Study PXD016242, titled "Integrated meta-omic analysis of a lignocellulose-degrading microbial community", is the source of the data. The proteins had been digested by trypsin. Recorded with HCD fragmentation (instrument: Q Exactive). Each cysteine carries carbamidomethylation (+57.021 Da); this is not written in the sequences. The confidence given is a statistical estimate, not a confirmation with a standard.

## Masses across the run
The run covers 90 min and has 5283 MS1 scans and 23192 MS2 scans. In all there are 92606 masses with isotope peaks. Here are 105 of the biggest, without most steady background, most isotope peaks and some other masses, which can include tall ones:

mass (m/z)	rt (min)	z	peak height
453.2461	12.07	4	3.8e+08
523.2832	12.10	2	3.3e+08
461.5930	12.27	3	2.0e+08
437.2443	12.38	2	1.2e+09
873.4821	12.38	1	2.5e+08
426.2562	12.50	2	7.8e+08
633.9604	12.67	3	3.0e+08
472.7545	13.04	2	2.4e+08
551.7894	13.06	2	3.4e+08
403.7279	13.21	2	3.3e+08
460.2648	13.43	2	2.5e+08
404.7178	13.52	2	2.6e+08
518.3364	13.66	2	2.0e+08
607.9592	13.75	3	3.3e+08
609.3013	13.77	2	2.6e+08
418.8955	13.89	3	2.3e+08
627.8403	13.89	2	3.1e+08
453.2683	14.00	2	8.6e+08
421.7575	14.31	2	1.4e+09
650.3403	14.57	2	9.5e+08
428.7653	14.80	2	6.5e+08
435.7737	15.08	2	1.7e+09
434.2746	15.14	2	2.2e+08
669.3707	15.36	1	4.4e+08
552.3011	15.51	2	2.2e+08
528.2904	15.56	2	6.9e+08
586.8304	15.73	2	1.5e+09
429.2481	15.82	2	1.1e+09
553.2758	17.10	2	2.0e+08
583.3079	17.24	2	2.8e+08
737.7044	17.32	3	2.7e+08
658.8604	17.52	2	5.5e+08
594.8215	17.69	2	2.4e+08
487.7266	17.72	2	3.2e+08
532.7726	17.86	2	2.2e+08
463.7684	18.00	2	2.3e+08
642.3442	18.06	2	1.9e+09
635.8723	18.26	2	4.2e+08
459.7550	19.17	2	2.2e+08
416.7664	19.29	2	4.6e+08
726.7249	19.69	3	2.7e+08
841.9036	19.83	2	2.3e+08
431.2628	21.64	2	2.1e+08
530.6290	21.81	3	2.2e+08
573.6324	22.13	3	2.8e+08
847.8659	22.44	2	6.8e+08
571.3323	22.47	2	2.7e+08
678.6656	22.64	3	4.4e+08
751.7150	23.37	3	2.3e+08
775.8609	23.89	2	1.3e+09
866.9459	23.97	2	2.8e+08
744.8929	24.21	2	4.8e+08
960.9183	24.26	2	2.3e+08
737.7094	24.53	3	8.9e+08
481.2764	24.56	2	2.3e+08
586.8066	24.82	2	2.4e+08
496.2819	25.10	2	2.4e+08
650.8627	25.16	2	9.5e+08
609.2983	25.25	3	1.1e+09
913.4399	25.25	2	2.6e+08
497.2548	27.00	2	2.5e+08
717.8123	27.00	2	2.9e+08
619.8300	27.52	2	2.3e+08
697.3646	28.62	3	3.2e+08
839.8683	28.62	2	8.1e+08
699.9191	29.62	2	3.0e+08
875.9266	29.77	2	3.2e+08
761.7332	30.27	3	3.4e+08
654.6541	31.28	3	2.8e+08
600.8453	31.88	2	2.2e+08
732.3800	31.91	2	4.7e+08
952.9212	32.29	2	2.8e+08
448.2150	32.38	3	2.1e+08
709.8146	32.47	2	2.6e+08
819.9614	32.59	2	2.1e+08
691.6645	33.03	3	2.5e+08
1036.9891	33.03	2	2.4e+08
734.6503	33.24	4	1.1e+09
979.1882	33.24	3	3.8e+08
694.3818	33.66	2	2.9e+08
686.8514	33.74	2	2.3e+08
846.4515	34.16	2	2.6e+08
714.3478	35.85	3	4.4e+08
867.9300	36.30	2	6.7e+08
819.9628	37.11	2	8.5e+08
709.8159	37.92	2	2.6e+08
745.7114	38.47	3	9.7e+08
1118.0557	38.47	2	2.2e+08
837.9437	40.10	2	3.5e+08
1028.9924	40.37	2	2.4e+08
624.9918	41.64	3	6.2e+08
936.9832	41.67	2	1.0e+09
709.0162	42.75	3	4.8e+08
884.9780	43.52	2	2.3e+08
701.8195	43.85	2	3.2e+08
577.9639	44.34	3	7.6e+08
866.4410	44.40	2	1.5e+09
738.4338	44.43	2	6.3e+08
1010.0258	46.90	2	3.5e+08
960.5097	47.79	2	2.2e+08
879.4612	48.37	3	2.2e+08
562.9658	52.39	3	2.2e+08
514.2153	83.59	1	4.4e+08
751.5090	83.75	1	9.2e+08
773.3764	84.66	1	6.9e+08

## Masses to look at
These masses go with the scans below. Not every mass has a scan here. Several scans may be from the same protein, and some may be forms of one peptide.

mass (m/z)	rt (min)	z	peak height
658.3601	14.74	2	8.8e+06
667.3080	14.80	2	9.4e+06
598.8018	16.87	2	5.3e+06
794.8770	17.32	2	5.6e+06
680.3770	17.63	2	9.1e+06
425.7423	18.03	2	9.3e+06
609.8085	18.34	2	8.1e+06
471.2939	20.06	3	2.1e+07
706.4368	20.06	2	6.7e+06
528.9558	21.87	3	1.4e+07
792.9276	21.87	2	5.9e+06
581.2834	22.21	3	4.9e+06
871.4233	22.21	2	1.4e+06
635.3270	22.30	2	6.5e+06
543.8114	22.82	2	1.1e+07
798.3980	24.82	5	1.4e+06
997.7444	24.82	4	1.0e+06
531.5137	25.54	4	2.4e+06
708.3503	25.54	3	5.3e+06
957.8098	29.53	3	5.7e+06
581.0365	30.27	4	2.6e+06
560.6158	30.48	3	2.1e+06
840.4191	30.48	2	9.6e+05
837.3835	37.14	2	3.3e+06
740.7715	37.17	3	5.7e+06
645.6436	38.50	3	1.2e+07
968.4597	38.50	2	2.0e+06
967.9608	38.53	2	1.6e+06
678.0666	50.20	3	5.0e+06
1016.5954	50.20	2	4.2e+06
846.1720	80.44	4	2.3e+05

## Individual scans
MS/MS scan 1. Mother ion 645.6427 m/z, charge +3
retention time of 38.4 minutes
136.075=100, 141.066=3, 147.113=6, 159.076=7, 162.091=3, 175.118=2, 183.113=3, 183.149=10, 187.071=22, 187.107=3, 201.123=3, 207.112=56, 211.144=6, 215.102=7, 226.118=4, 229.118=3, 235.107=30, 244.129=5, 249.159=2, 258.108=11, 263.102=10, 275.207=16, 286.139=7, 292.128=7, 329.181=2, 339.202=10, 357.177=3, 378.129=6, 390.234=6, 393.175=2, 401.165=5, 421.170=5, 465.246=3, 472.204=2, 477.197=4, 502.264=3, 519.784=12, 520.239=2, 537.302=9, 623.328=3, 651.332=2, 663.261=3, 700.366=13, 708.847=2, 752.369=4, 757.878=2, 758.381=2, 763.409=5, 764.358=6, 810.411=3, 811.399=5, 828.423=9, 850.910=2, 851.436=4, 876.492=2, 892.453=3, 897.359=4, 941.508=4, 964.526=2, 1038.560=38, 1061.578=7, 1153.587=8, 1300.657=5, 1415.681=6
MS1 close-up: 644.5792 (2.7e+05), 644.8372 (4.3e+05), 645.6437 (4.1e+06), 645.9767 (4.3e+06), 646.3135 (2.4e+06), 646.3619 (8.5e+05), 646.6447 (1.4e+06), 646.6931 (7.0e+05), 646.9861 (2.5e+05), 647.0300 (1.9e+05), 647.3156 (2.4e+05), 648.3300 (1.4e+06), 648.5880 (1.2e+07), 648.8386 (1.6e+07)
Best hit: YAGEVDFDPLQYFDKK (confidence 99%)
Protein: 3-oxoacyl-[acyl-carrier-protein] synthase 2 (fabF, B5Y774, Coprothermobacter proteolyticus)
Matched peaks: 147.113 = y1 | 275.207 = y2 | 390.234 = y3 | 537.302 = y4 | 700.366 = y5 | 828.423 = y6 | 941.508 = y7 | 1038.560 = y8 | 519.784 = y8 2+ | 1153.587 = y9 | 1300.657 = y10 | 1415.681 = y11 | 757.878 = y12 2+ | 850.910 = y14 2+ | 235.107 = b2 | 292.128 = b3 | 421.170 = b4 | 520.239 = b5 | 897.359 = b8 | 187.107 = y3-NH3 2+ | 810.411 = y6-H2O | 811.399 = y6-NH3 | 207.112 = a2 | 393.175 = a4 | 159.076 = int GE-CO | 183.149 = int PL-CO | 187.071 = int GE | 201.123 = int EV-CO | 211.144 = int PL | 215.102 = int VD | 229.118 = int EV | 244.129 = int DK | 258.108 = int AGE | 263.102 = int DF | 286.139 = int GEV | 339.202 = int PLQ | 357.177 = int AGEV | 378.129 = int DFD | 401.165 = int GEVD | 477.197 = int VDFD | 502.264 = int PLQY | 764.358 = int PLQYFD | 136.075 = immonium Y | 758.381 = y12 2+ iso1
Another precursor seems to contribute: VVHEIQGIPLVEWVYR, charge 3, m/z 646.36; its peaks: 175.118 = y1 | 465.246 = b4 | 623.328 = y4 | 752.369 = y5 | 763.409 = b7 | 851.436 = y6 | 876.492 = b8 | 964.526 = y7 | 1061.578 = y8

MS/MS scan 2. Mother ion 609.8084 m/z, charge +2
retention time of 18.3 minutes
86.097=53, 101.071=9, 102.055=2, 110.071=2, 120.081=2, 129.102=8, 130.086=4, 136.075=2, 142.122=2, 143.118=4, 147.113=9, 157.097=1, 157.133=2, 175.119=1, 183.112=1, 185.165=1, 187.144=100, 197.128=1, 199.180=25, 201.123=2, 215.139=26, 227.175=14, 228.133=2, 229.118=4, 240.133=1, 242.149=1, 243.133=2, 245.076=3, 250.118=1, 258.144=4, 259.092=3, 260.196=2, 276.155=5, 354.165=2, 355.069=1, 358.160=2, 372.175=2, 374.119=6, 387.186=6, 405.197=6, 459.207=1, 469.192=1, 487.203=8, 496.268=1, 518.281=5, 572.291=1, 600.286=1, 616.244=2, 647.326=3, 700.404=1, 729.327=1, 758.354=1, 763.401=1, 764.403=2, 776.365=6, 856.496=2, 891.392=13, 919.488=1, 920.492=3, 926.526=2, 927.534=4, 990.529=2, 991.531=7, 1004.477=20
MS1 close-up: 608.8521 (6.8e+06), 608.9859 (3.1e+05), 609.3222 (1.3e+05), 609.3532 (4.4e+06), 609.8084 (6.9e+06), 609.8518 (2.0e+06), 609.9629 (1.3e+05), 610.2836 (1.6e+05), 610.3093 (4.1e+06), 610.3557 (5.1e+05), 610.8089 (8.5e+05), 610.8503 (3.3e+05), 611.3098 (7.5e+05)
Best hit: TLLDEEIEQ[Deamidated]K (confidence 99%)
Protein: Cysteine--tRNA ligase (cysS, F4LRF8, Tepidanaerobacter acetatoxydans)
Matched peaks: 147.113 = y1 | 276.155 = y2 | 405.197 = y3 | 518.281 = y4 | 647.326 = y5 | 776.365 = y6 | 891.392 = y7 | 1004.477 = y8 | 215.139 = b2 | 572.291 = b5 | 129.102 = y1-H2O | 130.086 = y1-NH3 | 258.144 = y2-H2O | 387.186 = y3-H2O | 758.354 = y6-H2O | 197.128 = b2-H2O | 187.144 = a2 | 199.180 = int LL-CO | 201.123 = int LD-CO | 227.175 = int LL | 229.118 = int LD | 243.133 = int EI | 245.076 = int DE | 259.092 = int EE | 354.165 = int EEI-H2O | 358.160 = int LDE | 372.175 = int EEI | 374.119 = int DEE | 487.203 = int LDEE | 86.097 = immonium L/I | 102.055 = immonium E

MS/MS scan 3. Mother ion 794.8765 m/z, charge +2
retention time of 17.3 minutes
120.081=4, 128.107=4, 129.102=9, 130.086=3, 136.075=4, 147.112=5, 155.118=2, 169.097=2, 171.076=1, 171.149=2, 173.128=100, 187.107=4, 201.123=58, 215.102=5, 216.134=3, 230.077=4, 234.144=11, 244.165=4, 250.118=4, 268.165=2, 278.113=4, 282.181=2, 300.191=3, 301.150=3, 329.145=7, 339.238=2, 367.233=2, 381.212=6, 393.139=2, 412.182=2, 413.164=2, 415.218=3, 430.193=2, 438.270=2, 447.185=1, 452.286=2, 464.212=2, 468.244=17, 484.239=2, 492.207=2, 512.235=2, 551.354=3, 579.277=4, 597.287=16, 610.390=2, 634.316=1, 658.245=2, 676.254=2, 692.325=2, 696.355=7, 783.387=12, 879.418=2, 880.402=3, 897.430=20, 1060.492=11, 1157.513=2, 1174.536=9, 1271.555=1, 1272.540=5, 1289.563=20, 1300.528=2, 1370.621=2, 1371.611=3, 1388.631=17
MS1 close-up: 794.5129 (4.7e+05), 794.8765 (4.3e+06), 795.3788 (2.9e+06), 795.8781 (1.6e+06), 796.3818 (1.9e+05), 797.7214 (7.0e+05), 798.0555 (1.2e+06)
Best hit: TVVDNYNSVESFSK (confidence 99%)
Protein: MotA/TolQ/ExbB proton channel domain-containing protein (Cthe_0320, A3DC79, Acetivibrio thermocellus)
Matched peaks: 147.112 = y1 | 234.144 = y2 | 381.212 = y3 | 468.244 = y4 | 597.287 = y5 | 696.355 = y6 | 783.387 = y7 | 897.430 = y8 | 1060.492 = y9 | 1174.536 = y10 | 1289.563 = y11 | 1388.631 = y12 | 201.123 = b2 | 300.191 = b3 | 415.218 = b4 | 692.325 = b6 | 129.102 = y1-H2O | 130.086 = y1-NH3 | 216.134 = y2-H2O | 579.277 = y5-H2O | 879.418 = y8-H2O | 880.402 = y8-NH3 | 1157.513 = y10-NH3 | 1271.555 = y11-H2O | 1272.540 = y11-NH3 | 1370.621 = y12-H2O | 1371.611 = y12-NH3 | 282.181 = b3-H2O | 512.235 = b5-NH3 | 173.128 = a2 | 169.097 = int SV-H2O | 187.107 = int SV | 215.102 = int VD | 230.077 = int DN | 250.118 = int NY-CO | 278.113 = int NY | 301.150 = int NSV | 329.145 = int VDN | 393.139 = int DNY | 430.193 = int NSVE | 464.212 = int YNSV | 492.207 = int VDNY | 120.081 = immonium F | 136.075 = immonium Y

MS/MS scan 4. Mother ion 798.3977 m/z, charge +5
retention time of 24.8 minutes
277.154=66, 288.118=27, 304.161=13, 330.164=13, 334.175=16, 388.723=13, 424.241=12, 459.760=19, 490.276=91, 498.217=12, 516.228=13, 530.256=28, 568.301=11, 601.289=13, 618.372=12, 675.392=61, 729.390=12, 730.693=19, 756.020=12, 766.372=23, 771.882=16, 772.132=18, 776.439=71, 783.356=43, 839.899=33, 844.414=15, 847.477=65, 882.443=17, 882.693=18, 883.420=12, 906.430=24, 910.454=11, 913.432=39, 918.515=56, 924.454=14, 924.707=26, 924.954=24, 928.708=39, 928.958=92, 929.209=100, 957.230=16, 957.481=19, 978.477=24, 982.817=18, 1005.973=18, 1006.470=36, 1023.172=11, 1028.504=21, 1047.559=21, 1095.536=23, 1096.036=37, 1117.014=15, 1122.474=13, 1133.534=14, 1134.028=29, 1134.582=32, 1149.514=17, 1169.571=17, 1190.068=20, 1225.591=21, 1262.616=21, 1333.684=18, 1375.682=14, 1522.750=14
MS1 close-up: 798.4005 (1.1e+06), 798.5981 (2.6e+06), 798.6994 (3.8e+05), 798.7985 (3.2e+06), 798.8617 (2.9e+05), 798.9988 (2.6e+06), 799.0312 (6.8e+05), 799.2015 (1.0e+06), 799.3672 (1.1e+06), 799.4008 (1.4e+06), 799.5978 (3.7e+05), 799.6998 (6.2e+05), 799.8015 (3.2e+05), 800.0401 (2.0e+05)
Best hit: YLGETIDIHGGGPDLIFPHHENEIAQSEAATGKPFAR (confidence 90%)
Protein: Cysteine--tRNA ligase (cysS, F4LRF8, Tepidanaerobacter acetatoxydans)
Matched peaks: 490.276 = y4 | 618.372 = y5 | 675.392 = y6 | 776.439 = y7 | 388.723 = y7 2+ | 847.477 = y8 | 424.241 = y8 2+ | 918.515 = y9 | 459.760 = y9 2+ | 1047.559 = y10 | 1134.582 = y11 | 1333.684 = y13 | 978.477 = y18 2+ | 1095.536 = y20 2+ | 730.693 = y20 3+ | 982.817 = y28 3+ | 1028.504 = y29 3+ | 277.154 = b2 | 334.175 = b3 | 288.118 = int GET | 330.164 = int TID | 1096.036 = y20 2+ iso1

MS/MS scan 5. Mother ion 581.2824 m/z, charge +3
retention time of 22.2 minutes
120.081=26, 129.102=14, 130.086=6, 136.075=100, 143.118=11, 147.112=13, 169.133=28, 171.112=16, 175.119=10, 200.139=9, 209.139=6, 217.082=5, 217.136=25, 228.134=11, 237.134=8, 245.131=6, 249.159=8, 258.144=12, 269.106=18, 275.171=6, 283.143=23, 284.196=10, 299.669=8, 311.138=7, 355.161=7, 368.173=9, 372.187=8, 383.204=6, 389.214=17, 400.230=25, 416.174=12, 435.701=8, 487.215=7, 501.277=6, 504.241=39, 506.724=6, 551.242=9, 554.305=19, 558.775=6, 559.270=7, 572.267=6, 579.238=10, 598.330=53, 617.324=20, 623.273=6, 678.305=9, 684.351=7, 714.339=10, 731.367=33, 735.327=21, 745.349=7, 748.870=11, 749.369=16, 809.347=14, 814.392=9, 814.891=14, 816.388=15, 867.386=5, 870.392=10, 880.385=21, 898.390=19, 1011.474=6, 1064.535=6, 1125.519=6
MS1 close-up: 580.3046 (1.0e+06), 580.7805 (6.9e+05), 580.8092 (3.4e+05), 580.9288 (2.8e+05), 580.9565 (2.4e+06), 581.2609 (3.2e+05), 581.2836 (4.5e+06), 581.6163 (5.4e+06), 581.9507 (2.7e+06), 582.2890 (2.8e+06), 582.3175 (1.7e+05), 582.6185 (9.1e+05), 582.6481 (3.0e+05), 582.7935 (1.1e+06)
Best hit: FFM[Oxidation]HVGYLNIN[Deamidated]NQK (confidence 95%)
Protein: Cysteine--tRNA ligase (cysS, F4LRF8, Tepidanaerobacter acetatoxydans)
Matched peaks: 147.112 = y1 | 275.171 = y2 | 389.214 = y3 | 504.241 = y4 | 617.324 = y5 | 731.367 = y6 | 1064.535 = y9 | 579.238 = b4 | 678.305 = b5 | 735.327 = b6 | 898.390 = b7 | 1011.474 = b8 | 1125.519 = b9 | 129.102 = y1-H2O | 130.086 = y1-NH3 | 258.144 = y2-NH3 | 372.187 = y3-NH3 | 487.215 = y4-NH3 | 714.339 = y6-NH3 | 880.385 = b7-H2O | 551.242 = a4 | 870.392 = a7 | 200.139 = int LN-CO | 209.139 = int HV-CO | 228.134 = int LN | 237.134 = int HV | 120.081 = immonium F | 136.075 = immonium Y

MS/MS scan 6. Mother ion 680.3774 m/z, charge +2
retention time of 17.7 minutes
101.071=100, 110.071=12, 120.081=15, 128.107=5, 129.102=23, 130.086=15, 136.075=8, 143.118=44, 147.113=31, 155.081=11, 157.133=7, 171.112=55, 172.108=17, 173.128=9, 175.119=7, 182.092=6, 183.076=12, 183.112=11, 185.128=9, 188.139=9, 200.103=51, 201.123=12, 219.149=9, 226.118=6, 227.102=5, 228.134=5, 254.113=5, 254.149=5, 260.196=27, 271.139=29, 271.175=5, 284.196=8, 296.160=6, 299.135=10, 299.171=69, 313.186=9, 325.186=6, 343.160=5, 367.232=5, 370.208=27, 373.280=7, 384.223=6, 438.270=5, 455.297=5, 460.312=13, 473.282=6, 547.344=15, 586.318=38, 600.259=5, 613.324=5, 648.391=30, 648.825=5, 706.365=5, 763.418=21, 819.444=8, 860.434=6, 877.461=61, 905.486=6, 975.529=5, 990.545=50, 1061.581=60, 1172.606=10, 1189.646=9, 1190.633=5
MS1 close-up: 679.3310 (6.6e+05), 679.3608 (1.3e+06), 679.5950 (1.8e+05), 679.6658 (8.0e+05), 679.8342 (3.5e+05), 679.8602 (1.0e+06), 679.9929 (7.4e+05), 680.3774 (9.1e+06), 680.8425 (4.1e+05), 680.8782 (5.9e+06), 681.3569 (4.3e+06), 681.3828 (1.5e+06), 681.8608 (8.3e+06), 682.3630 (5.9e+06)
Best hit: VAQALNDTSSILK (confidence 99%)
Protein: MotA/TolQ/ExbB proton channel domain-containing protein (Cthe_0320, A3DC79, Acetivibrio thermocellus)
Matched peaks: 147.113 = y1 | 260.196 = y2 | 373.280 = y3 | 460.312 = y4 | 547.344 = y5 | 648.391 = y6 | 763.418 = y7 | 877.461 = y8 | 990.545 = y9 | 1061.581 = y10 | 1189.646 = y11 | 171.112 = b2 | 299.171 = b3 | 370.208 = b4 | 129.102 = y1-H2O | 130.086 = y1-NH3 | 860.434 = y8-NH3 | 1172.606 = y11-NH3 | 586.318 = y11-H2O 2+ | 143.118 = a2 | 271.175 = a3 | 157.133 = int AL-CO | 172.108 = int AQ-CO | 173.128 = int SI-CO | 183.112 = int SI-H2O | 185.128 = int AL | 200.103 = int AQ | 201.123 = int SI | 228.134 = int LN | 271.139 = int AQA | 313.186 = int QAL | 343.160 = int LND | 384.223 = int AQAL | 101.071 = immonium Q

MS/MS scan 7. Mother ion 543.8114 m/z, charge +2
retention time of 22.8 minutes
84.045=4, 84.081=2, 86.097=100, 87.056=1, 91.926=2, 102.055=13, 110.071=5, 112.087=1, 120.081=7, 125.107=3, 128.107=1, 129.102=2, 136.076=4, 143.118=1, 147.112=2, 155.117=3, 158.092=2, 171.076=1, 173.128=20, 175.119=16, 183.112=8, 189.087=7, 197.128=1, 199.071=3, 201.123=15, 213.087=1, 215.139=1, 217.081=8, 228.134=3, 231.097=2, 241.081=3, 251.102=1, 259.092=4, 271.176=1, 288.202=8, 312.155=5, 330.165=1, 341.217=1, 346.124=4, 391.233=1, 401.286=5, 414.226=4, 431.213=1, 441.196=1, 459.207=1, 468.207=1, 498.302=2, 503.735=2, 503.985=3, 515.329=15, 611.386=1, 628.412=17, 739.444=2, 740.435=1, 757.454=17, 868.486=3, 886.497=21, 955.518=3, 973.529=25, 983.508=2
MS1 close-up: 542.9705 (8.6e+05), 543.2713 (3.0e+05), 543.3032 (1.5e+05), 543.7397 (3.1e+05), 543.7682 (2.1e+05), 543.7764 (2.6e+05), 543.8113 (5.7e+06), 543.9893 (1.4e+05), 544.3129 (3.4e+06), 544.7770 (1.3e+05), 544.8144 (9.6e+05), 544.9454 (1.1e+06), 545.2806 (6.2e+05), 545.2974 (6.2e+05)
Best hit: LSEELNLLR (confidence 99%)
Protein: MotA/TolQ/ExbB proton channel domain-containing protein (Cthe_0320, A3DC79, Acetivibrio thermocellus)
Matched peaks: 175.119 = y1 | 288.202 = y2 | 401.286 = y3 | 515.329 = y4 | 628.412 = y5 | 757.454 = y6 | 886.497 = y7 | 973.529 = y8 | 201.123 = b2 | 330.165 = b3 | 459.207 = b4 | 158.092 = y1-NH3 | 271.176 = y2-NH3 | 498.302 = y4-NH3 | 611.386 = y5-NH3 | 739.444 = y6-H2O | 740.435 = y6-NH3 | 868.486 = y7-H2O | 955.518 = y8-H2O | 183.112 = b2-H2O | 312.155 = b3-H2O | 441.196 = b4-H2O | 173.128 = a2 | 431.213 = a4 | 189.087 = int SE-CO | 199.071 = int SE-H2O | 217.081 = int SE | 228.134 = int LN | 231.097 = int EE-CO | 241.081 = int EE-H2O | 259.092 = int EE | 341.217 = int LNL | 346.124 = int SEE | 84.045 = immonium E-H2O | 86.097 = immonium L/I | 87.056 = immonium N | 102.055 = immonium E | 112.087 = immonium R-NH3

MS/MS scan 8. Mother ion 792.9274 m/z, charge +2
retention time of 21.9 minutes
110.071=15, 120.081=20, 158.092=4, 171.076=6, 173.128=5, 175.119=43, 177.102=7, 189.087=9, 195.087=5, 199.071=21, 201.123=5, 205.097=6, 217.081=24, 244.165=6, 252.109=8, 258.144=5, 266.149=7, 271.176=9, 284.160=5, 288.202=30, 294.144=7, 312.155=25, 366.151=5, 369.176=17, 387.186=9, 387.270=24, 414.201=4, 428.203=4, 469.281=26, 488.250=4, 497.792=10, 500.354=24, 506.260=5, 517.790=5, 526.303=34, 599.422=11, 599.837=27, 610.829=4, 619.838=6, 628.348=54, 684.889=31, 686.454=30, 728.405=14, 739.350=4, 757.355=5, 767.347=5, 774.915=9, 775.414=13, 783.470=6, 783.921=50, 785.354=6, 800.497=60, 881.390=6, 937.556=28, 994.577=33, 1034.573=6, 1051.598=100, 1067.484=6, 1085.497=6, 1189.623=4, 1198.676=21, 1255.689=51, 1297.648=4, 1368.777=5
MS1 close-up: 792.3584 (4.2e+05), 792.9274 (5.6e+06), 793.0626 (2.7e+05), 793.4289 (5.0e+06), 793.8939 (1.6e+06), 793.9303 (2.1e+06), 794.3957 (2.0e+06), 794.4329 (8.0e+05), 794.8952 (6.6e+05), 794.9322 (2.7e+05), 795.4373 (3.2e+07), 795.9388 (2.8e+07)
Best hit: ESLGFGGHNSVLVLR (confidence 99%)
Protein: 3-oxoacyl-[acyl-carrier-protein] synthase 2 (fabF, B5Y774, Coprothermobacter proteolyticus)
Matched peaks: 175.119 = y1 | 288.202 = y2 | 387.270 = y3 | 500.354 = y4 | 599.422 = y5 | 686.454 = y6 | 800.497 = y7 | 937.556 = y8 | 469.281 = y8 2+ | 994.577 = y9 | 497.792 = y9 2+ | 1051.598 = y10 | 526.303 = y10 2+ | 1198.676 = y11 | 599.837 = y11 2+ | 1255.689 = y12 | 628.348 = y12 2+ | 1368.777 = y13 | 684.889 = y13 2+ | 728.405 = y14 2+ | 217.081 = b2 | 387.186 = b4 | 785.354 = b8 | 1085.497 = b11 | 1297.648 = b13 | 158.092 = y1-NH3 | 271.176 = y2-NH3 | 783.470 = y7-NH3 | 1034.573 = y10-NH3 | 517.790 = y10-NH3 2+ | 619.838 = y12-NH3 2+ | 199.071 = b2-H2O | 312.155 = b3-H2O | 369.176 = b4-H2O | 767.347 = b8-H2O | 881.390 = b9-H2O | 1067.484 = b11-H2O | 189.087 = a2 | 783.921 = p-H2O 2+ | 173.128 = int SL-CO | 177.102 = int GF-CO | 195.087 = int GH | 201.123 = int SL | 205.097 = int GF | 252.109 = int HN | 258.144 = int SLG | 366.151 = int GGHN | 110.071 = immonium H | 120.081 = immonium F

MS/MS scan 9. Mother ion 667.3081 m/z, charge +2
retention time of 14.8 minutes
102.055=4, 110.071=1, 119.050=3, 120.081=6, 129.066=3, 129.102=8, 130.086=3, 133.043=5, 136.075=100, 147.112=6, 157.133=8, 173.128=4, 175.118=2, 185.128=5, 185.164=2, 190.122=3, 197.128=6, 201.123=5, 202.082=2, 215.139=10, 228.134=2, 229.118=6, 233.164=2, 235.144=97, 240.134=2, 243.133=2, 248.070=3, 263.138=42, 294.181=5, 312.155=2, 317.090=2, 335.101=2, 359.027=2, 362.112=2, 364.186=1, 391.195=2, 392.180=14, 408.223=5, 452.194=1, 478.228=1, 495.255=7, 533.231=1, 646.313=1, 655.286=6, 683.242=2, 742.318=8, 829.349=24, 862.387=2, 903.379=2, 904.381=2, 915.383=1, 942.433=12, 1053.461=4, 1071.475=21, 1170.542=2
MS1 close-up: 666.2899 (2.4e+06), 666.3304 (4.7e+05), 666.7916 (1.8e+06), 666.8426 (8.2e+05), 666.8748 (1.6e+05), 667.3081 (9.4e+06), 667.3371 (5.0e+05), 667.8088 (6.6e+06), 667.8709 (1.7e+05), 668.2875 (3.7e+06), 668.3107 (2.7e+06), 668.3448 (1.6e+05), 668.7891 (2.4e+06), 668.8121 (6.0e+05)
Best hit: YVEISSCSNFK (confidence 99%)
Protein: Serine--tRNA ligase (serS, F4LTB8, Tepidanaerobacter acetatoxydans)
Matched peaks: 147.112 = y1 | 294.181 = y2 | 408.223 = y3 | 495.255 = y4 | 655.286 = y5 | 742.318 = y6 | 829.349 = y7 | 942.433 = y8 | 1071.475 = y9 | 1170.542 = y10 | 263.138 = b2 | 392.180 = b3 | 129.102 = y1-H2O | 130.086 = y1-NH3 | 391.195 = y3-NH3 | 478.228 = y4-NH3 | 1053.461 = y9-H2O | 235.144 = a2 | 364.186 = a3 | 173.128 = int IS-CO | 201.123 = int IS | 202.082 = int SN | 215.139 = int EI-CO | 229.118 = int VE | 243.133 = int EI | 248.070 = int SC | 317.090 = int SSC-H2O | 335.101 = int SSC | 362.112 = int CSN | 102.055 = immonium E | 120.081 = immonium F | 133.043 = immonium C(cam) | 136.075 = immonium Y

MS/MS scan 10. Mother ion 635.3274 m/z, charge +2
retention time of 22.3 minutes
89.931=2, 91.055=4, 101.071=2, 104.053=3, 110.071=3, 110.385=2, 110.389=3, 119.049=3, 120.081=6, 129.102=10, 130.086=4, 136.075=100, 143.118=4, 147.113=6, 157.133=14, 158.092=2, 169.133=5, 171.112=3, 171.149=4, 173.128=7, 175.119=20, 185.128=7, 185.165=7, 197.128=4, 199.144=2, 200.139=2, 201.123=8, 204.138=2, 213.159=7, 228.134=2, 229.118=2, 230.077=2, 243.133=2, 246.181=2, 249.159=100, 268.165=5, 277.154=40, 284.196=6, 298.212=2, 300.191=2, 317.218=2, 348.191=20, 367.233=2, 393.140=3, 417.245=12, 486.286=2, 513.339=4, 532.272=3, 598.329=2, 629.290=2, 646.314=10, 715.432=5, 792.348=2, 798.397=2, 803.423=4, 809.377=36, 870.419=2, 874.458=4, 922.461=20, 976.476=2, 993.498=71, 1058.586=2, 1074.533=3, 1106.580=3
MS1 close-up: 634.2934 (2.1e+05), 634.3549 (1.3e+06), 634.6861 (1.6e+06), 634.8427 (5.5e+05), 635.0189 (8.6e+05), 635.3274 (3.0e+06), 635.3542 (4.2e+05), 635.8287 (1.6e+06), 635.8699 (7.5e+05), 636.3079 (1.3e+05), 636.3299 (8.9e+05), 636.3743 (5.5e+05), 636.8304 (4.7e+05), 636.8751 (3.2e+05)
Best hit: YIAIYNDLER (confidence 99%)
Protein: MotA/TolQ/ExbB proton channel domain-containing protein (Cthe_0320, A3DC79, Acetivibrio thermocellus)
Matched peaks: 175.119 = y1 | 417.245 = y3 | 532.272 = y4 | 646.314 = y5 | 809.377 = y6 | 922.461 = y7 | 993.498 = y8 | 1106.580 = y9 | 277.154 = b2 | 348.191 = b3 | 158.092 = y1-NH3 | 629.290 = y5-NH3 | 792.348 = y6-NH3 | 976.476 = y8-NH3 | 249.159 = a2 | 157.133 = int IA-CO | 185.128 = int IA | 201.123 = int DL-CO | 229.118 = int DL | 230.077 = int ND | 243.133 = int LE | 298.212 = int IAI | 393.140 = int YND | 136.075 = immonium Y

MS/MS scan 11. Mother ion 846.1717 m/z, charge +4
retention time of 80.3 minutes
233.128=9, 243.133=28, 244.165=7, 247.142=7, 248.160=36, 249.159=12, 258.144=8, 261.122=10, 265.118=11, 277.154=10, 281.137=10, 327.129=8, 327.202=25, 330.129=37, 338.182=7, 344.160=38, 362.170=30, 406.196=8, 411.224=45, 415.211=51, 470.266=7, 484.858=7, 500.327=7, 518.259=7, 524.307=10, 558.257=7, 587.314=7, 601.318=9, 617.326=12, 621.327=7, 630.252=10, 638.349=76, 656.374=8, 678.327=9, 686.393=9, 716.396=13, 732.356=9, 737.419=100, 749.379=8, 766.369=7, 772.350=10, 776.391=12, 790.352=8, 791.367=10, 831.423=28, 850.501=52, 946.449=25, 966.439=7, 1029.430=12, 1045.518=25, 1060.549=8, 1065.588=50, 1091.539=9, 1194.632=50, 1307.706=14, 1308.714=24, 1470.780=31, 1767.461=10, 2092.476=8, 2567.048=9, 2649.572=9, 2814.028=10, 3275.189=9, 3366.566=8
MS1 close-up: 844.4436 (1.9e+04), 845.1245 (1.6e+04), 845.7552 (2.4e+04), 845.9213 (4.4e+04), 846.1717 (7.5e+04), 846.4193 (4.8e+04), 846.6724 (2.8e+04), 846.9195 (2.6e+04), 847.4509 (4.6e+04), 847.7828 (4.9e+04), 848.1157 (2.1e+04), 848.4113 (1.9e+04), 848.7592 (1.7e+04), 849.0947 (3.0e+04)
Best hit: DVDPYTVGVVFASGM[Oxidation]GGLEYLESQIVNLYTK with an M+1 precursor (confidence 90%)
Protein: 3-oxoacyl-[acyl-carrier-protein] synthase 2 (fabF, B5Y774, Coprothermobacter proteolyticus)
Matched peaks: 248.160 = y2 | 411.224 = y3 | 524.307 = y4 | 638.349 = y5 | 737.419 = y6 | 850.501 = y7 | 1065.588 = y9 | 1194.632 = y10 | 1307.706 = y11 | 1470.780 = y12 | 330.129 = b3 | 790.352 = b7 | 946.449 = b9 | 1045.518 = b10 | 621.327 = y5-NH3 | 772.350 = b7-H2O | 233.128 = int PY-CO | 243.133 = int LE | 247.142 = int VF | 249.159 = int YL-CO | 258.144 = int TVG | 261.122 = int PY | 265.118 = int YT | 277.154 = int YL | 327.202 = int IVN | 344.160 = int PYT-H2O | 362.170 = int PYT | 406.196 = int LEY | 518.259 = int PYTVG | 617.326 = int PYTVGV | 1308.714 = y11 iso1

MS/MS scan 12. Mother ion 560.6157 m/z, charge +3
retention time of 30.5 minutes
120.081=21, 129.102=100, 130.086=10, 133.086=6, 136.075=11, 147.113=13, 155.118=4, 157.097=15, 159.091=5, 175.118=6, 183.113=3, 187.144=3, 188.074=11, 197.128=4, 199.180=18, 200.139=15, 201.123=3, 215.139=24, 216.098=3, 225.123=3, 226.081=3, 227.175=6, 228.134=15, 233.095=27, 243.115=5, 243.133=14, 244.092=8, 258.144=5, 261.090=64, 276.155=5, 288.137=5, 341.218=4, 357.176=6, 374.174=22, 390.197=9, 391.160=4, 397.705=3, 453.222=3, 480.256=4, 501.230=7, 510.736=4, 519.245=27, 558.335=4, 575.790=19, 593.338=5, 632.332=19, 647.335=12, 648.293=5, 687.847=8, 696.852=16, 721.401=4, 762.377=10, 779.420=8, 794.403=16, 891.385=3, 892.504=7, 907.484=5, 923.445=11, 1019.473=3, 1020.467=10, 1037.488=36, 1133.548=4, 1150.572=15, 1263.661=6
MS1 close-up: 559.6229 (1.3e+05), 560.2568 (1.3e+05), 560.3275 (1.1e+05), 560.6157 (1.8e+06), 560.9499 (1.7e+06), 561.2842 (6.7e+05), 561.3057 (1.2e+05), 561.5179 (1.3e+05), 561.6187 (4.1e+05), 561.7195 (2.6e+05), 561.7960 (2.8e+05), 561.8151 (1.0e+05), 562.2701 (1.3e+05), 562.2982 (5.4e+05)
Best hit: GVMEIINEFKENEK (confidence 99%)
Protein: MotA/TolQ/ExbB proton channel domain-containing protein (Cthe_0320, A3DC79, Acetivibrio thermocellus)
Matched peaks: 147.113 = y1 | 276.155 = y2 | 390.197 = y3 | 519.245 = y4 | 647.335 = y5 | 794.403 = y6 | 397.705 = y6 2+ | 923.445 = y7 | 1037.488 = y8 | 1150.572 = y9 | 575.790 = y9 2+ | 1263.661 = y10 | 632.332 = y10 2+ | 696.852 = y11 2+ | 762.377 = y12 2+ | 157.097 = b2 | 288.137 = b3 | 130.086 = y1-NH3 | 258.144 = y2-H2O | 501.230 = y4-H2O | 453.222 = y7-H2O 2+ | 1019.473 = y8-H2O | 1020.467 = y8-NH3 | 510.736 = y8-NH3 2+ | 1133.548 = y9-NH3 | 687.847 = y11-H2O 2+ | 129.102 = a2 | 199.180 = int II-CO | 200.139 = int IN-CO | 215.139 = int EI-CO | 216.098 = int NE-CO | 225.123 = int EI-H2O | 226.081 = int NE-H2O | 227.175 = int II | 228.134 = int IN | 233.095 = int ME-CO | 243.133 = int EI | 244.092 = int NE | 261.090 = int ME | 341.218 = int IIN | 357.176 = int INE | 374.174 = int MEI | 391.160 = int NEF | 120.081 = immonium F

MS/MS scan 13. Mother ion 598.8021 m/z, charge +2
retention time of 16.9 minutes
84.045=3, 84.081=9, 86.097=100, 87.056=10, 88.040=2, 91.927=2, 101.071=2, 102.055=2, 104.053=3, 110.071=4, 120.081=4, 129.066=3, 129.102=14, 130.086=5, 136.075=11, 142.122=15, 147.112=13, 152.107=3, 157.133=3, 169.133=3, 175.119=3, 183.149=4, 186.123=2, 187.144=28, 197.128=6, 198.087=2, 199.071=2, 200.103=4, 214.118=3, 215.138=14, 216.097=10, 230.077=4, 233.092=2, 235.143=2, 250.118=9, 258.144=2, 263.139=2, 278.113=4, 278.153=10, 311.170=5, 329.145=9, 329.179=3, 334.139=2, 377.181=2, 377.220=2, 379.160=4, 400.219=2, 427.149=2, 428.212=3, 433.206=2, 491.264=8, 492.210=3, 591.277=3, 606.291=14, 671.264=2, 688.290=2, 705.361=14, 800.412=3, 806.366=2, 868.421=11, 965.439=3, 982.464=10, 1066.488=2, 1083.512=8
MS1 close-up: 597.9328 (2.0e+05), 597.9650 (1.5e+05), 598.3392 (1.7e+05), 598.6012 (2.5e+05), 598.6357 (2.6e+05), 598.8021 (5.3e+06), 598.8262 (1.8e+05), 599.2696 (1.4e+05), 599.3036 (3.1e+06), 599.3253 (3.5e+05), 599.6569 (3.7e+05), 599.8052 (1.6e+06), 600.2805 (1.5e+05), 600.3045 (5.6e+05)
Best hit: ITNYVDNVMK (confidence 99%)
Protein: MotA/TolQ/ExbB proton channel domain-containing protein (Cthe_0320, A3DC79, Acetivibrio thermocellus)
Matched peaks: 147.112 = y1 | 278.153 = y2 | 377.220 = y3 | 491.264 = y4 | 606.291 = y5 | 705.361 = y6 | 868.421 = y7 | 982.464 = y8 | 1083.512 = y9 | 215.138 = b2 | 329.179 = b3 | 129.102 = y1-H2O | 130.086 = y1-NH3 | 965.439 = y8-NH3 | 1066.488 = y9-NH3 | 197.128 = b2-H2O | 311.170 = b3-H2O | 187.144 = a2 | 186.123 = int NV-CO | 198.087 = int TN-H2O | 214.118 = int NV | 216.097 = int TN | 230.077 = int DN | 235.143 = int YV-CO | 250.118 = int NY-CO | 263.139 = int YV | 278.113 = int NY | 329.145 = int VDN | 377.181 = int NYV | 379.160 = int TNY | 428.212 = int VDNV | 492.210 = int NYVD | 84.081 = immonium K-NH3 | 86.097 = immonium L/I | 87.056 = immonium N | 88.040 = immonium D | 104.053 = immonium M | 136.075 = immonium Y

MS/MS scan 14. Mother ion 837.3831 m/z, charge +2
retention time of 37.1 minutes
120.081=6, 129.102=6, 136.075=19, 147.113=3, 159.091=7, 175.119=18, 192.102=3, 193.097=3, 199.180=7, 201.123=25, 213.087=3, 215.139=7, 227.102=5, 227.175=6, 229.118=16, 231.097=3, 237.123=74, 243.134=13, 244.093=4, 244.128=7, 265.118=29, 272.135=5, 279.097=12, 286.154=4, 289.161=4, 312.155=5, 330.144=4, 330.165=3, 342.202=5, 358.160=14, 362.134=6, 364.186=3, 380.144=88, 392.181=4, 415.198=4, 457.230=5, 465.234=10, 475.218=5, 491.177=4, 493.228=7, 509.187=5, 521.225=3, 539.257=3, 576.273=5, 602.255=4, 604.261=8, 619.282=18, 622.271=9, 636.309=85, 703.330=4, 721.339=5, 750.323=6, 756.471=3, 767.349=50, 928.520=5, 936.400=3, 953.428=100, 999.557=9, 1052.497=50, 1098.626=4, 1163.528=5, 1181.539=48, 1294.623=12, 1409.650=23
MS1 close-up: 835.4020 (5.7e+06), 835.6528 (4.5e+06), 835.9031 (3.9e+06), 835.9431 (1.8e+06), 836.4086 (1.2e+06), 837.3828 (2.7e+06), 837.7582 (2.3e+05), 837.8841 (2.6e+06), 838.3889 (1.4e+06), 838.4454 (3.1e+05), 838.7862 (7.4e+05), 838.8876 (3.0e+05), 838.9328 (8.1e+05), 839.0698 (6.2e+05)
Best hit: TYDIEVWMPSYNR (confidence 99%)
Protein: Serine--tRNA ligase (serS, F4LTB8, Tepidanaerobacter acetatoxydans)
Matched peaks: 175.119 = y1 | 289.161 = y2 | 539.257 = y4 | 636.309 = y5 | 767.349 = y6 | 953.428 = y7 | 1052.497 = y8 | 1181.539 = y9 | 1294.623 = y10 | 1409.650 = y11 | 265.118 = b2 | 380.144 = b3 | 493.228 = b4 | 622.271 = b5 | 721.339 = b6 | 272.135 = y2-NH3 | 619.282 = y5-NH3 | 750.323 = y6-NH3 | 936.400 = y7-NH3 | 1163.528 = y9-H2O | 362.134 = b3-H2O | 475.218 = b4-H2O | 604.261 = b5-H2O | 703.330 = b6-H2O | 237.123 = a2 | 465.234 = a4 | 201.123 = int DI-CO | 215.139 = int IE-CO | 229.118 = int DI | 243.134 = int IE | 279.097 = int YD | 286.154 = int VW | 342.202 = int IEV | 358.160 = int DIE | 392.181 = int YDI | 415.198 = int EVW | 457.230 = int DIEV | 521.225 = int YDIE | 136.075 = immonium Y | 159.091 = immonium W

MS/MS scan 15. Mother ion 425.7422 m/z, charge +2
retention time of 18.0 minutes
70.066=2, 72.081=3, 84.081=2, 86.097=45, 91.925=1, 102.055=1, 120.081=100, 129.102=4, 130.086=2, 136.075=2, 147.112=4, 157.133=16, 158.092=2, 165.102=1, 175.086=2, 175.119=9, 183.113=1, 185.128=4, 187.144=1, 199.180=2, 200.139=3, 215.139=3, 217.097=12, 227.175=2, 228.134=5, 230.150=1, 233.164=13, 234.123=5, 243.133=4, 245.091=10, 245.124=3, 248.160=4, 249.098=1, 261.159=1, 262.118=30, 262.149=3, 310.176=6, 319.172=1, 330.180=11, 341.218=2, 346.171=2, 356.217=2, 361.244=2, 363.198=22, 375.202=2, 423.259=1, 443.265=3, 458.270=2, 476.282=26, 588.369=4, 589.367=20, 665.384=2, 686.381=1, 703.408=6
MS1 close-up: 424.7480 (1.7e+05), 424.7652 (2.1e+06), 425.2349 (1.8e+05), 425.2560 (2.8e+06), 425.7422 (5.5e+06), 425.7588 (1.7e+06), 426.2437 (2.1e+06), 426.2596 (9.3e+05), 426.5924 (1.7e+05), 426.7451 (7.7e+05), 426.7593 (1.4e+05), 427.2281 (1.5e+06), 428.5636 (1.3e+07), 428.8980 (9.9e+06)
Best hit: FNILTSR (confidence 99%)
Protein: MotA/TolQ/ExbB proton channel domain-containing protein (Cthe_0320, A3DC79, Acetivibrio thermocellus)
Matched peaks: 175.119 = y1 | 262.149 = y2 | 363.198 = y3 | 476.282 = y4 | 589.367 = y5 | 703.408 = y6 | 262.118 = b2 | 375.202 = b3 | 158.092 = y1-NH3 | 245.124 = y2-NH3 | 346.171 = y3-NH3 | 458.270 = y4-H2O | 686.381 = y6-NH3 | 245.091 = b2-NH3 | 234.123 = a2 | 187.144 = int LT-CO | 199.180 = int IL-CO | 200.139 = int NI-CO | 215.139 = int LT | 227.175 = int IL | 228.134 = int NI | 341.218 = int NIL | 86.097 = immonium L/I | 120.081 = immonium F

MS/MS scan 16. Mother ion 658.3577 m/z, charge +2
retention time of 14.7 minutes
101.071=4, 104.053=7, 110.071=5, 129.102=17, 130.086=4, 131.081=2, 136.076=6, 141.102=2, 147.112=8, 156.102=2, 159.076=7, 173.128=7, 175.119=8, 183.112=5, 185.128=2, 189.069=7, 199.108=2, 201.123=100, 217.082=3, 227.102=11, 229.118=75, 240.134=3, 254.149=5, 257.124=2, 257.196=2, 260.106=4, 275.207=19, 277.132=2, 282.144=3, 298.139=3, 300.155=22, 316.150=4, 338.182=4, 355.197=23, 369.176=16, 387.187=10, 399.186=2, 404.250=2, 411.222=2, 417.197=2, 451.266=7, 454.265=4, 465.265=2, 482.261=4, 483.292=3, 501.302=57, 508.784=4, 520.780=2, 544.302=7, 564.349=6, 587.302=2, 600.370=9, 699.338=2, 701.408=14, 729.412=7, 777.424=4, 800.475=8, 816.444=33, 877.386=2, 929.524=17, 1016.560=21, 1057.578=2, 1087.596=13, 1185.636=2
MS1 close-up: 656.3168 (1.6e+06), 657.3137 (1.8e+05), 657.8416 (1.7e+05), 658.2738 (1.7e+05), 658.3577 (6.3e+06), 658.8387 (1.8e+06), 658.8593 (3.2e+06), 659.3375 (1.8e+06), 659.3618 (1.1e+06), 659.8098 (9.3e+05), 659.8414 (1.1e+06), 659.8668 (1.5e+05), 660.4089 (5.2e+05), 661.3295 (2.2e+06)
Best hit: DLASLSEVPEKK (confidence 99%)
Protein: Isocitrate dehydrogenase [NADP] (Cthe_0285, A3DC45, Acetivibrio thermocellus)
Matched peaks: 147.112 = y1 | 275.207 = y2 | 404.250 = y3 | 501.302 = y4 | 600.370 = y5 | 729.412 = y6 | 816.444 = y7 | 929.524 = y8 | 465.265 = y8 2+ | 1016.560 = y9 | 508.784 = y9 2+ | 1087.596 = y10 | 544.302 = y10 2+ | 229.118 = b2 | 300.155 = b3 | 387.187 = b4 | 587.302 = b6 | 129.102 = y1-H2O | 130.086 = y1-NH3 | 257.196 = y2-H2O | 483.292 = y4-H2O | 282.144 = b3-H2O | 369.176 = b4-H2O | 482.261 = b5-H2O | 201.123 = a2 | 131.081 = int AS-CO | 159.076 = int AS | 185.128 = int LA | 199.108 = int PE-CO | 217.082 = int SE | 227.102 = int PE | 298.139 = int SEV-H2O | 316.150 = int SEV | 355.197 = int PEK | 417.197 = int SLSE | 454.265 = int VPEK

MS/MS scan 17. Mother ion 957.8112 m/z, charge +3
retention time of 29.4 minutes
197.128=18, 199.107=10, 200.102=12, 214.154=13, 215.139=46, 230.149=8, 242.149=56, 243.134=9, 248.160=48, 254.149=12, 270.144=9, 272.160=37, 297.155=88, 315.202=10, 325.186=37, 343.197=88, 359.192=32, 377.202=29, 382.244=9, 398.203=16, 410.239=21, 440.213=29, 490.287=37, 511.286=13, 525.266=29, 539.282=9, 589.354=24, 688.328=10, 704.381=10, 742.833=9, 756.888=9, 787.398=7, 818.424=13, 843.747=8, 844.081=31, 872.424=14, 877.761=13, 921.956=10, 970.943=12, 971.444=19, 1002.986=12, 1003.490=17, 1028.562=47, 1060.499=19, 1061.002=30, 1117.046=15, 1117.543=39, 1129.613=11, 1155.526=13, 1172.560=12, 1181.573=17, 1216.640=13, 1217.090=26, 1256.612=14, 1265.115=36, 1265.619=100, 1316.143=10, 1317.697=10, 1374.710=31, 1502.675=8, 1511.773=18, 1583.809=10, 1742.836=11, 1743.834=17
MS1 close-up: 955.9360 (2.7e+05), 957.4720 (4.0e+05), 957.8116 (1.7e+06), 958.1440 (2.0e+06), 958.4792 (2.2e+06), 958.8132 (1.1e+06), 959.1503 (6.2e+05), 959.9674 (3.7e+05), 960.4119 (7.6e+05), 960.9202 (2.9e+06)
Best hit: AGITPAQIDYVCAHGTSTPLNDVIETK (confidence 99%)
Protein: 3-oxoacyl-[acyl-carrier-protein] synthase 2 (fabF, B5Y774, Coprothermobacter proteolyticus)
Matched peaks: 248.160 = y2 | 377.202 = y3 | 490.287 = y4 | 589.354 = y5 | 704.381 = y6 | 818.424 = y7 | 1028.562 = y9 | 1129.613 = y10 | 1216.640 = y11 | 1317.697 = y12 | 1374.710 = y13 | 1511.773 = y14 | 1002.986 = y18 2+ | 1060.499 = y19 2+ | 1117.046 = y20 2+ | 1265.115 = y23 2+ | 242.149 = b3 | 343.197 = b4 | 511.286 = b6 | 230.149 = y2-H2O | 359.192 = y3-H2O | 1172.560 = y21-NH3 2+ | 1256.612 = y23-NH3 2+ | 325.186 = b4-H2O | 214.154 = a3 | 315.202 = a4 | 197.128 = int IT-H2O | 199.107 = int TP | 200.102 = int AQ | 215.139 = int IT | 243.134 = int IE | 254.149 = int GIT-H2O | 270.144 = int TPA | 272.160 = int GIT | 297.155 = int PAQ | 398.203 = int TPAQ | 410.239 = int PAQI | 440.213 = int PLND | 525.266 = int PAQID | 539.282 = int PLNDV | 688.328 = int PAQIDY | 1003.490 = y18 2+ iso1 | 1061.002 = y19 2+ iso1 | 1117.543 = y20 2+ iso1 | 1265.619 = y23 2+ iso1

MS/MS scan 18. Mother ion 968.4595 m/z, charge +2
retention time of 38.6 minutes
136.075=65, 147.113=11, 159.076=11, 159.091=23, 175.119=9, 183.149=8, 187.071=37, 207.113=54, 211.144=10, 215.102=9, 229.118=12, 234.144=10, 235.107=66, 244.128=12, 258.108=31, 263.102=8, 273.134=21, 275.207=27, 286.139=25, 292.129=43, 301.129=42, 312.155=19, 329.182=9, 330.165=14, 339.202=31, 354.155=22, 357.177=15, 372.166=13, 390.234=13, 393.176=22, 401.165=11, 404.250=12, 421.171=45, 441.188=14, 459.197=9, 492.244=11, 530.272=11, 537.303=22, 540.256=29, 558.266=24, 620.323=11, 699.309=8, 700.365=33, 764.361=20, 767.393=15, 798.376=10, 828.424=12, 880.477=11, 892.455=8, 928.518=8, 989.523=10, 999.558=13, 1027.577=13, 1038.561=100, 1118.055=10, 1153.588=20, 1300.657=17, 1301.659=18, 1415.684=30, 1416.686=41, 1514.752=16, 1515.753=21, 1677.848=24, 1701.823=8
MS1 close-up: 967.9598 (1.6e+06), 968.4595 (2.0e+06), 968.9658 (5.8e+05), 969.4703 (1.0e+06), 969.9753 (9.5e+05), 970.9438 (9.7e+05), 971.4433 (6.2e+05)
Best hit: YAGEVDFDPLQYFDKK with an M+1 precursor (confidence 99%)
Protein: 3-oxoacyl-[acyl-carrier-protein] synthase 2 (fabF, B5Y774, Coprothermobacter proteolyticus)
Matched peaks: 147.113 = y1 | 275.207 = y2 | 390.234 = y3 | 537.303 = y4 | 700.365 = y5 | 828.424 = y6 | 1038.561 = y8 | 1153.588 = y9 | 1300.657 = y10 | 1415.684 = y11 | 1514.752 = y12 | 235.107 = b2 | 292.129 = b3 | 421.171 = b4 | 207.113 = a2 | 393.176 = a4 | 159.076 = int GE-CO | 183.149 = int PL-CO | 187.071 = int GE | 211.144 = int PL | 215.102 = int VD | 229.118 = int EV | 244.128 = int DK | 258.108 = int AGE | 263.102 = int DF | 286.139 = int GEV | 339.202 = int PLQ | 357.177 = int AGEV | 401.165 = int GEVD | 764.361 = int PLQYFD | 136.075 = immonium Y | 1301.659 = y10 iso1 | 1416.686 = y11 iso1 | 1515.753 = y12 iso1

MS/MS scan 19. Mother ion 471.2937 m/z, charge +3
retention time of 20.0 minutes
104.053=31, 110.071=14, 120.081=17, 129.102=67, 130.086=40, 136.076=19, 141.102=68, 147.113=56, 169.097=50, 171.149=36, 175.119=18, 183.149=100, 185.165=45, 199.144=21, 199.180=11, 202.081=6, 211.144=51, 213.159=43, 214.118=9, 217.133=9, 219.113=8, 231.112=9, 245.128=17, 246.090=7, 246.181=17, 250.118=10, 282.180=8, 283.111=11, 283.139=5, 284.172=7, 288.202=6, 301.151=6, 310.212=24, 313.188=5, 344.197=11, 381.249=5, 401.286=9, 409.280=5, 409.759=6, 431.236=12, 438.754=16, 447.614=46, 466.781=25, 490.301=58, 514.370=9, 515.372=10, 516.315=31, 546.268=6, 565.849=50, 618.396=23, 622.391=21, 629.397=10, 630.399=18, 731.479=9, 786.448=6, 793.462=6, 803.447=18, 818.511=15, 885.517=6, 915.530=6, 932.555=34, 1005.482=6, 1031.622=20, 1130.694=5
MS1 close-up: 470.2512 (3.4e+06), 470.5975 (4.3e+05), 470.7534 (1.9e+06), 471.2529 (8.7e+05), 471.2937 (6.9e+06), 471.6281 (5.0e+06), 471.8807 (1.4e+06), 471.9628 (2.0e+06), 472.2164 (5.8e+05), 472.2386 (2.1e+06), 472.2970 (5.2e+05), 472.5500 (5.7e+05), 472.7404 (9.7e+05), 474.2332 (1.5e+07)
Best hit: APIVVNSIKPFVK (confidence 99%)
Protein: Isocitrate dehydrogenase [NADP] (Cthe_0285, A3DC45, Acetivibrio thermocellus)
Matched peaks: 147.113 = y1 | 246.181 = y2 | 490.301 = y4 | 618.396 = y5 | 731.479 = y6 | 818.511 = y7 | 409.759 = y7 2+ | 932.555 = y8 | 466.781 = y8 2+ | 1031.622 = y9 | 516.315 = y9 2+ | 1130.694 = y10 | 565.849 = y10 2+ | 622.391 = y11 2+ | 447.614 = y12 3+ | 169.097 = b2 | 282.180 = b3 | 381.249 = b4 | 129.102 = y1-H2O | 130.086 = y1-NH3 | 915.530 = y8-NH3 | 141.102 = a2 | 171.149 = int VV-CO | 183.149 = int PI-CO | 185.165 = int IV-CO | 199.144 = int VV | 202.081 = int NS | 211.144 = int PI | 213.159 = int IV | 214.118 = int VN | 217.133 = int PF-CO | 245.128 = int PF | 283.139 = int VNS-H2O | 301.151 = int VNS | 310.212 = int PIV | 313.188 = int VVN | 344.197 = int PFV | 409.280 = int PIVV | 120.081 = immonium F

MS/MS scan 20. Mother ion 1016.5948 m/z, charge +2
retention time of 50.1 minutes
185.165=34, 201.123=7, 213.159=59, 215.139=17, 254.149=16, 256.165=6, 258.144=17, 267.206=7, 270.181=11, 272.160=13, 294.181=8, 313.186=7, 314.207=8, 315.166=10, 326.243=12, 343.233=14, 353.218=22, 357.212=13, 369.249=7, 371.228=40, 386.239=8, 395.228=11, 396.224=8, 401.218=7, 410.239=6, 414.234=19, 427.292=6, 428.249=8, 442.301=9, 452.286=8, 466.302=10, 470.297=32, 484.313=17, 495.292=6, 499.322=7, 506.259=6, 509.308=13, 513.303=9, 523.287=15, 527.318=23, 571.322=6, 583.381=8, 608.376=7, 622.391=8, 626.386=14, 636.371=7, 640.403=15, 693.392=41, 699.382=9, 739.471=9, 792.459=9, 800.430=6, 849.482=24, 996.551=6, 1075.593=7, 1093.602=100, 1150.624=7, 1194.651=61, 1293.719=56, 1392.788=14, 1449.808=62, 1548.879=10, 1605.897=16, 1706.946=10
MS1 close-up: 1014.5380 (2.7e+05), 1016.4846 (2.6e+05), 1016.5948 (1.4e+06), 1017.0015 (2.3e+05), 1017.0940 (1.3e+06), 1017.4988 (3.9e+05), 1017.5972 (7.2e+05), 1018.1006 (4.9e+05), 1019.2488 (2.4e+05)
Best hit: IVITGVGVVTPFGVGLQTFK (confidence 99%)
Protein: 3-oxoacyl-[acyl-carrier-protein] synthase 2 (fabF, B5Y774, Coprothermobacter proteolyticus)
Matched peaks: 294.181 = y2 | 395.228 = y3 | 523.287 = y4 | 636.371 = y5 | 693.392 = y6 | 792.459 = y7 | 849.482 = y8 | 996.551 = y9 | 1093.602 = y10 | 1194.651 = y11 | 1293.719 = y12 | 1392.788 = y13 | 1449.808 = y14 | 1548.879 = y15 | 1605.897 = y16 | 1706.946 = y17 | 213.159 = b2 | 326.243 = b3 | 427.292 = b4 | 484.313 = b5 | 583.381 = b6 | 640.403 = b7 | 739.471 = b8 | 506.259 = y4-NH3 | 1075.593 = y10-H2O | 466.302 = b5-H2O | 622.391 = b7-H2O | 185.165 = a2 | 201.123 = int VT | 215.139 = int IT | 254.149 = int ITG-H2O | 256.165 = int VGV | 258.144 = int TGV | 270.181 = int VGL | 272.160 = int ITG | 313.186 = int GVGV | 314.207 = int VIT | 315.166 = int TGVG | 357.212 = int GVVT | 371.228 = int VITG | 401.218 = int PFGV | 571.322 = int PFGVGL

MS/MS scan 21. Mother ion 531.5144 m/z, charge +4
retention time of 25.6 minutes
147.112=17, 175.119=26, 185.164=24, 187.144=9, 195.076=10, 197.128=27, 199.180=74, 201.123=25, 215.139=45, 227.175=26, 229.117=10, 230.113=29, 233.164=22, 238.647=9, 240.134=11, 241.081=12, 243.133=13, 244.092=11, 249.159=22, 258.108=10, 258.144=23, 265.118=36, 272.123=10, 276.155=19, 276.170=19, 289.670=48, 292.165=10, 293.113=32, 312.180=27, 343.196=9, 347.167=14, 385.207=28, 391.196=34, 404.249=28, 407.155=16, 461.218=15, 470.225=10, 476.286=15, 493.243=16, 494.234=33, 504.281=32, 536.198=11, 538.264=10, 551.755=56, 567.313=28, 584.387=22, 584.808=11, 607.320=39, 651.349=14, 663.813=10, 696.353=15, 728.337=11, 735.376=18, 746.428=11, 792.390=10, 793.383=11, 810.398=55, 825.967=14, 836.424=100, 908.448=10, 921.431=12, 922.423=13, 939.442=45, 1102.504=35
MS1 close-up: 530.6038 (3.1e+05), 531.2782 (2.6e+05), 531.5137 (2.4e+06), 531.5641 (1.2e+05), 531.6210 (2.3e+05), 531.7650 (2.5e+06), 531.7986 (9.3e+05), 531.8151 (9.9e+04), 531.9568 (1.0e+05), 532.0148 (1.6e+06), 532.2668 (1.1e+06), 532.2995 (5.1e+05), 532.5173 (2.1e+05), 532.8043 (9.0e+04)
Best hit: FKDIFQEIYENEYKEK (confidence 99%)
Protein: Isocitrate dehydrogenase [NADP] (Cthe_0285, A3DC45, Acetivibrio thermocellus)
Matched peaks: 147.112 = y1 | 276.155 = y2 | 404.249 = y3 | 567.313 = y4 | 696.353 = y5 | 810.398 = y6 | 939.442 = y7 | 470.225 = y7 2+ | 1102.504 = y8 | 551.755 = y8 2+ | 276.170 = b2 | 391.196 = b3 | 504.281 = b4 | 651.349 = b5 | 908.448 = b7 | 258.144 = y2-H2O | 792.390 = y6-H2O | 921.431 = y7-H2O | 461.218 = y7-H2O 2+ | 663.813 = y10-H2O 2+ | 728.337 = y11-NH3 2+ | 476.286 = a4 | 407.155 = int YEN | 536.198 = int YENE

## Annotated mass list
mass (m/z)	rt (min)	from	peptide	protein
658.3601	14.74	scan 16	DLASLSEVPEKK	Isocitrate dehydrogenase [NADP] (A3DC45)
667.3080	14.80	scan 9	YVEISSCSNFK	serS
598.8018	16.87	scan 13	ITNYVDNVMK	MotA/TolQ/ExbB proton channel domain-containing protein (A3DC79)
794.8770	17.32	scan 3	TVVDNYNSVESFSK	MotA/TolQ/ExbB proton channel domain-containing protein (A3DC79)
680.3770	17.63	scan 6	VAQALNDTSSILK	MotA/TolQ/ExbB proton channel domain-containing protein (A3DC79)
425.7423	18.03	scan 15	FNILTSR	MotA/TolQ/ExbB proton channel domain-containing protein (A3DC79)
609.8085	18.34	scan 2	TLLDEEIEQ[Deamidated]K	cysS
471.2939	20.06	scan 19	APIVVNSIKPFVK	Isocitrate dehydrogenase [NADP] (A3DC45)
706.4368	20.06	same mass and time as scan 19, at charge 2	APIVVNSIKPFVK	Isocitrate dehydrogenase [NADP] (A3DC45)
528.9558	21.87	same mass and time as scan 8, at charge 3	ESLGFGGHNSVLVLR	fabF
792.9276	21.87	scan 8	ESLGFGGHNSVLVLR	fabF
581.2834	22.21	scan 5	FFM[Oxidation]HVGYLNIN[Deamidated]NQK	cysS
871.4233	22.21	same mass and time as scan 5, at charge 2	FFM[Oxidation]HVGYLNIN[Deamidated]NQK	cysS
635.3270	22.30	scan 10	YIAIYNDLER	MotA/TolQ/ExbB proton channel domain-containing protein (A3DC79)
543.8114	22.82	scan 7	LSEELNLLR	MotA/TolQ/ExbB proton channel domain-containing protein (A3DC79)
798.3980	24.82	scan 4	YLGETIDIHGGGPDLIFPHHENEIAQSEAATGKPFAR	cysS
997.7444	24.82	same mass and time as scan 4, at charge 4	YLGETIDIHGGGPDLIFPHHENEIAQSEAATGKPFAR	cysS
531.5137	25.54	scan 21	FKDIFQEIYENEYKEK	Isocitrate dehydrogenase [NADP] (A3DC45)
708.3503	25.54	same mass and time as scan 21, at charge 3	FKDIFQEIYENEYKEK	Isocitrate dehydrogenase [NADP] (A3DC45)
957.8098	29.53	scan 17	AGITPAQIDYVCAHGTSTPLNDVIETK	fabF
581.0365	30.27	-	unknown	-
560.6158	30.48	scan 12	GVMEIINEFKENEK	MotA/TolQ/ExbB proton channel domain-containing protein (A3DC79)
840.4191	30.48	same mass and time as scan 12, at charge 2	GVMEIINEFKENEK	MotA/TolQ/ExbB proton channel domain-containing protein (A3DC79)
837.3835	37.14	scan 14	TYDIEVWMPSYNR	serS
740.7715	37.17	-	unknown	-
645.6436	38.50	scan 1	YAGEVDFDPLQYFDKK	fabF
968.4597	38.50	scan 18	YAGEVDFDPLQYFDKK with an M+1 precursor	fabF
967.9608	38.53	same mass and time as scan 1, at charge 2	YAGEVDFDPLQYFDKK	fabF
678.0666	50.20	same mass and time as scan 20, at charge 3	IVITGVGVVTPFGVGLQTFK	fabF
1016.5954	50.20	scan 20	IVITGVGVVTPFGVGLQTFK	fabF
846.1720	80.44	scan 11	DVDPYTVGVVFASGM[Oxidation]GGLEYLESQIVNLYTK with an M+1 precursor	fabF

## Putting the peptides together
- Scans 1, 8, 11, 17, 18 and 20: 5 peptides of 3-oxoacyl-[acyl-carrier-protein] synthase 2 (fabF, B5Y774, Coprothermobacter proteolyticus). These scans cover residues 4-23, 46-61, 88-118, 283-309 and 388-402 of its 406 residues.
- Scans 2, 4 and 5: 3 peptides of Cysteine--tRNA ligase (cysS, F4LRF8, Tepidanaerobacter acetatoxydans). These scans cover residues 214-264 and 415-424 of its 466 residues.
- Scans 3, 6, 7, 10, 12, 13 and 15: 7 peptides of MotA/TolQ/ExbB proton channel domain-containing protein (Cthe_0320, A3DC79, Acetivibrio thermocellus). These scans cover residues 40-49, 300-312, 317-330, 389-404 and 426-449 of its 488 residues.
- Scans 9 and 14: 2 peptides of Serine--tRNA ligase (serS, F4LTB8, Tepidanaerobacter acetatoxydans). These scans cover residues 334-357 of its 425 residues.
- Scans 16, 19 and 21: 3 peptides of Isocitrate dehydrogenase [NADP] (Cthe_0285, A3DC45, Acetivibrio thermocellus). These scans cover residues 110-122, 221-236 and 372-383 of its 402 residues.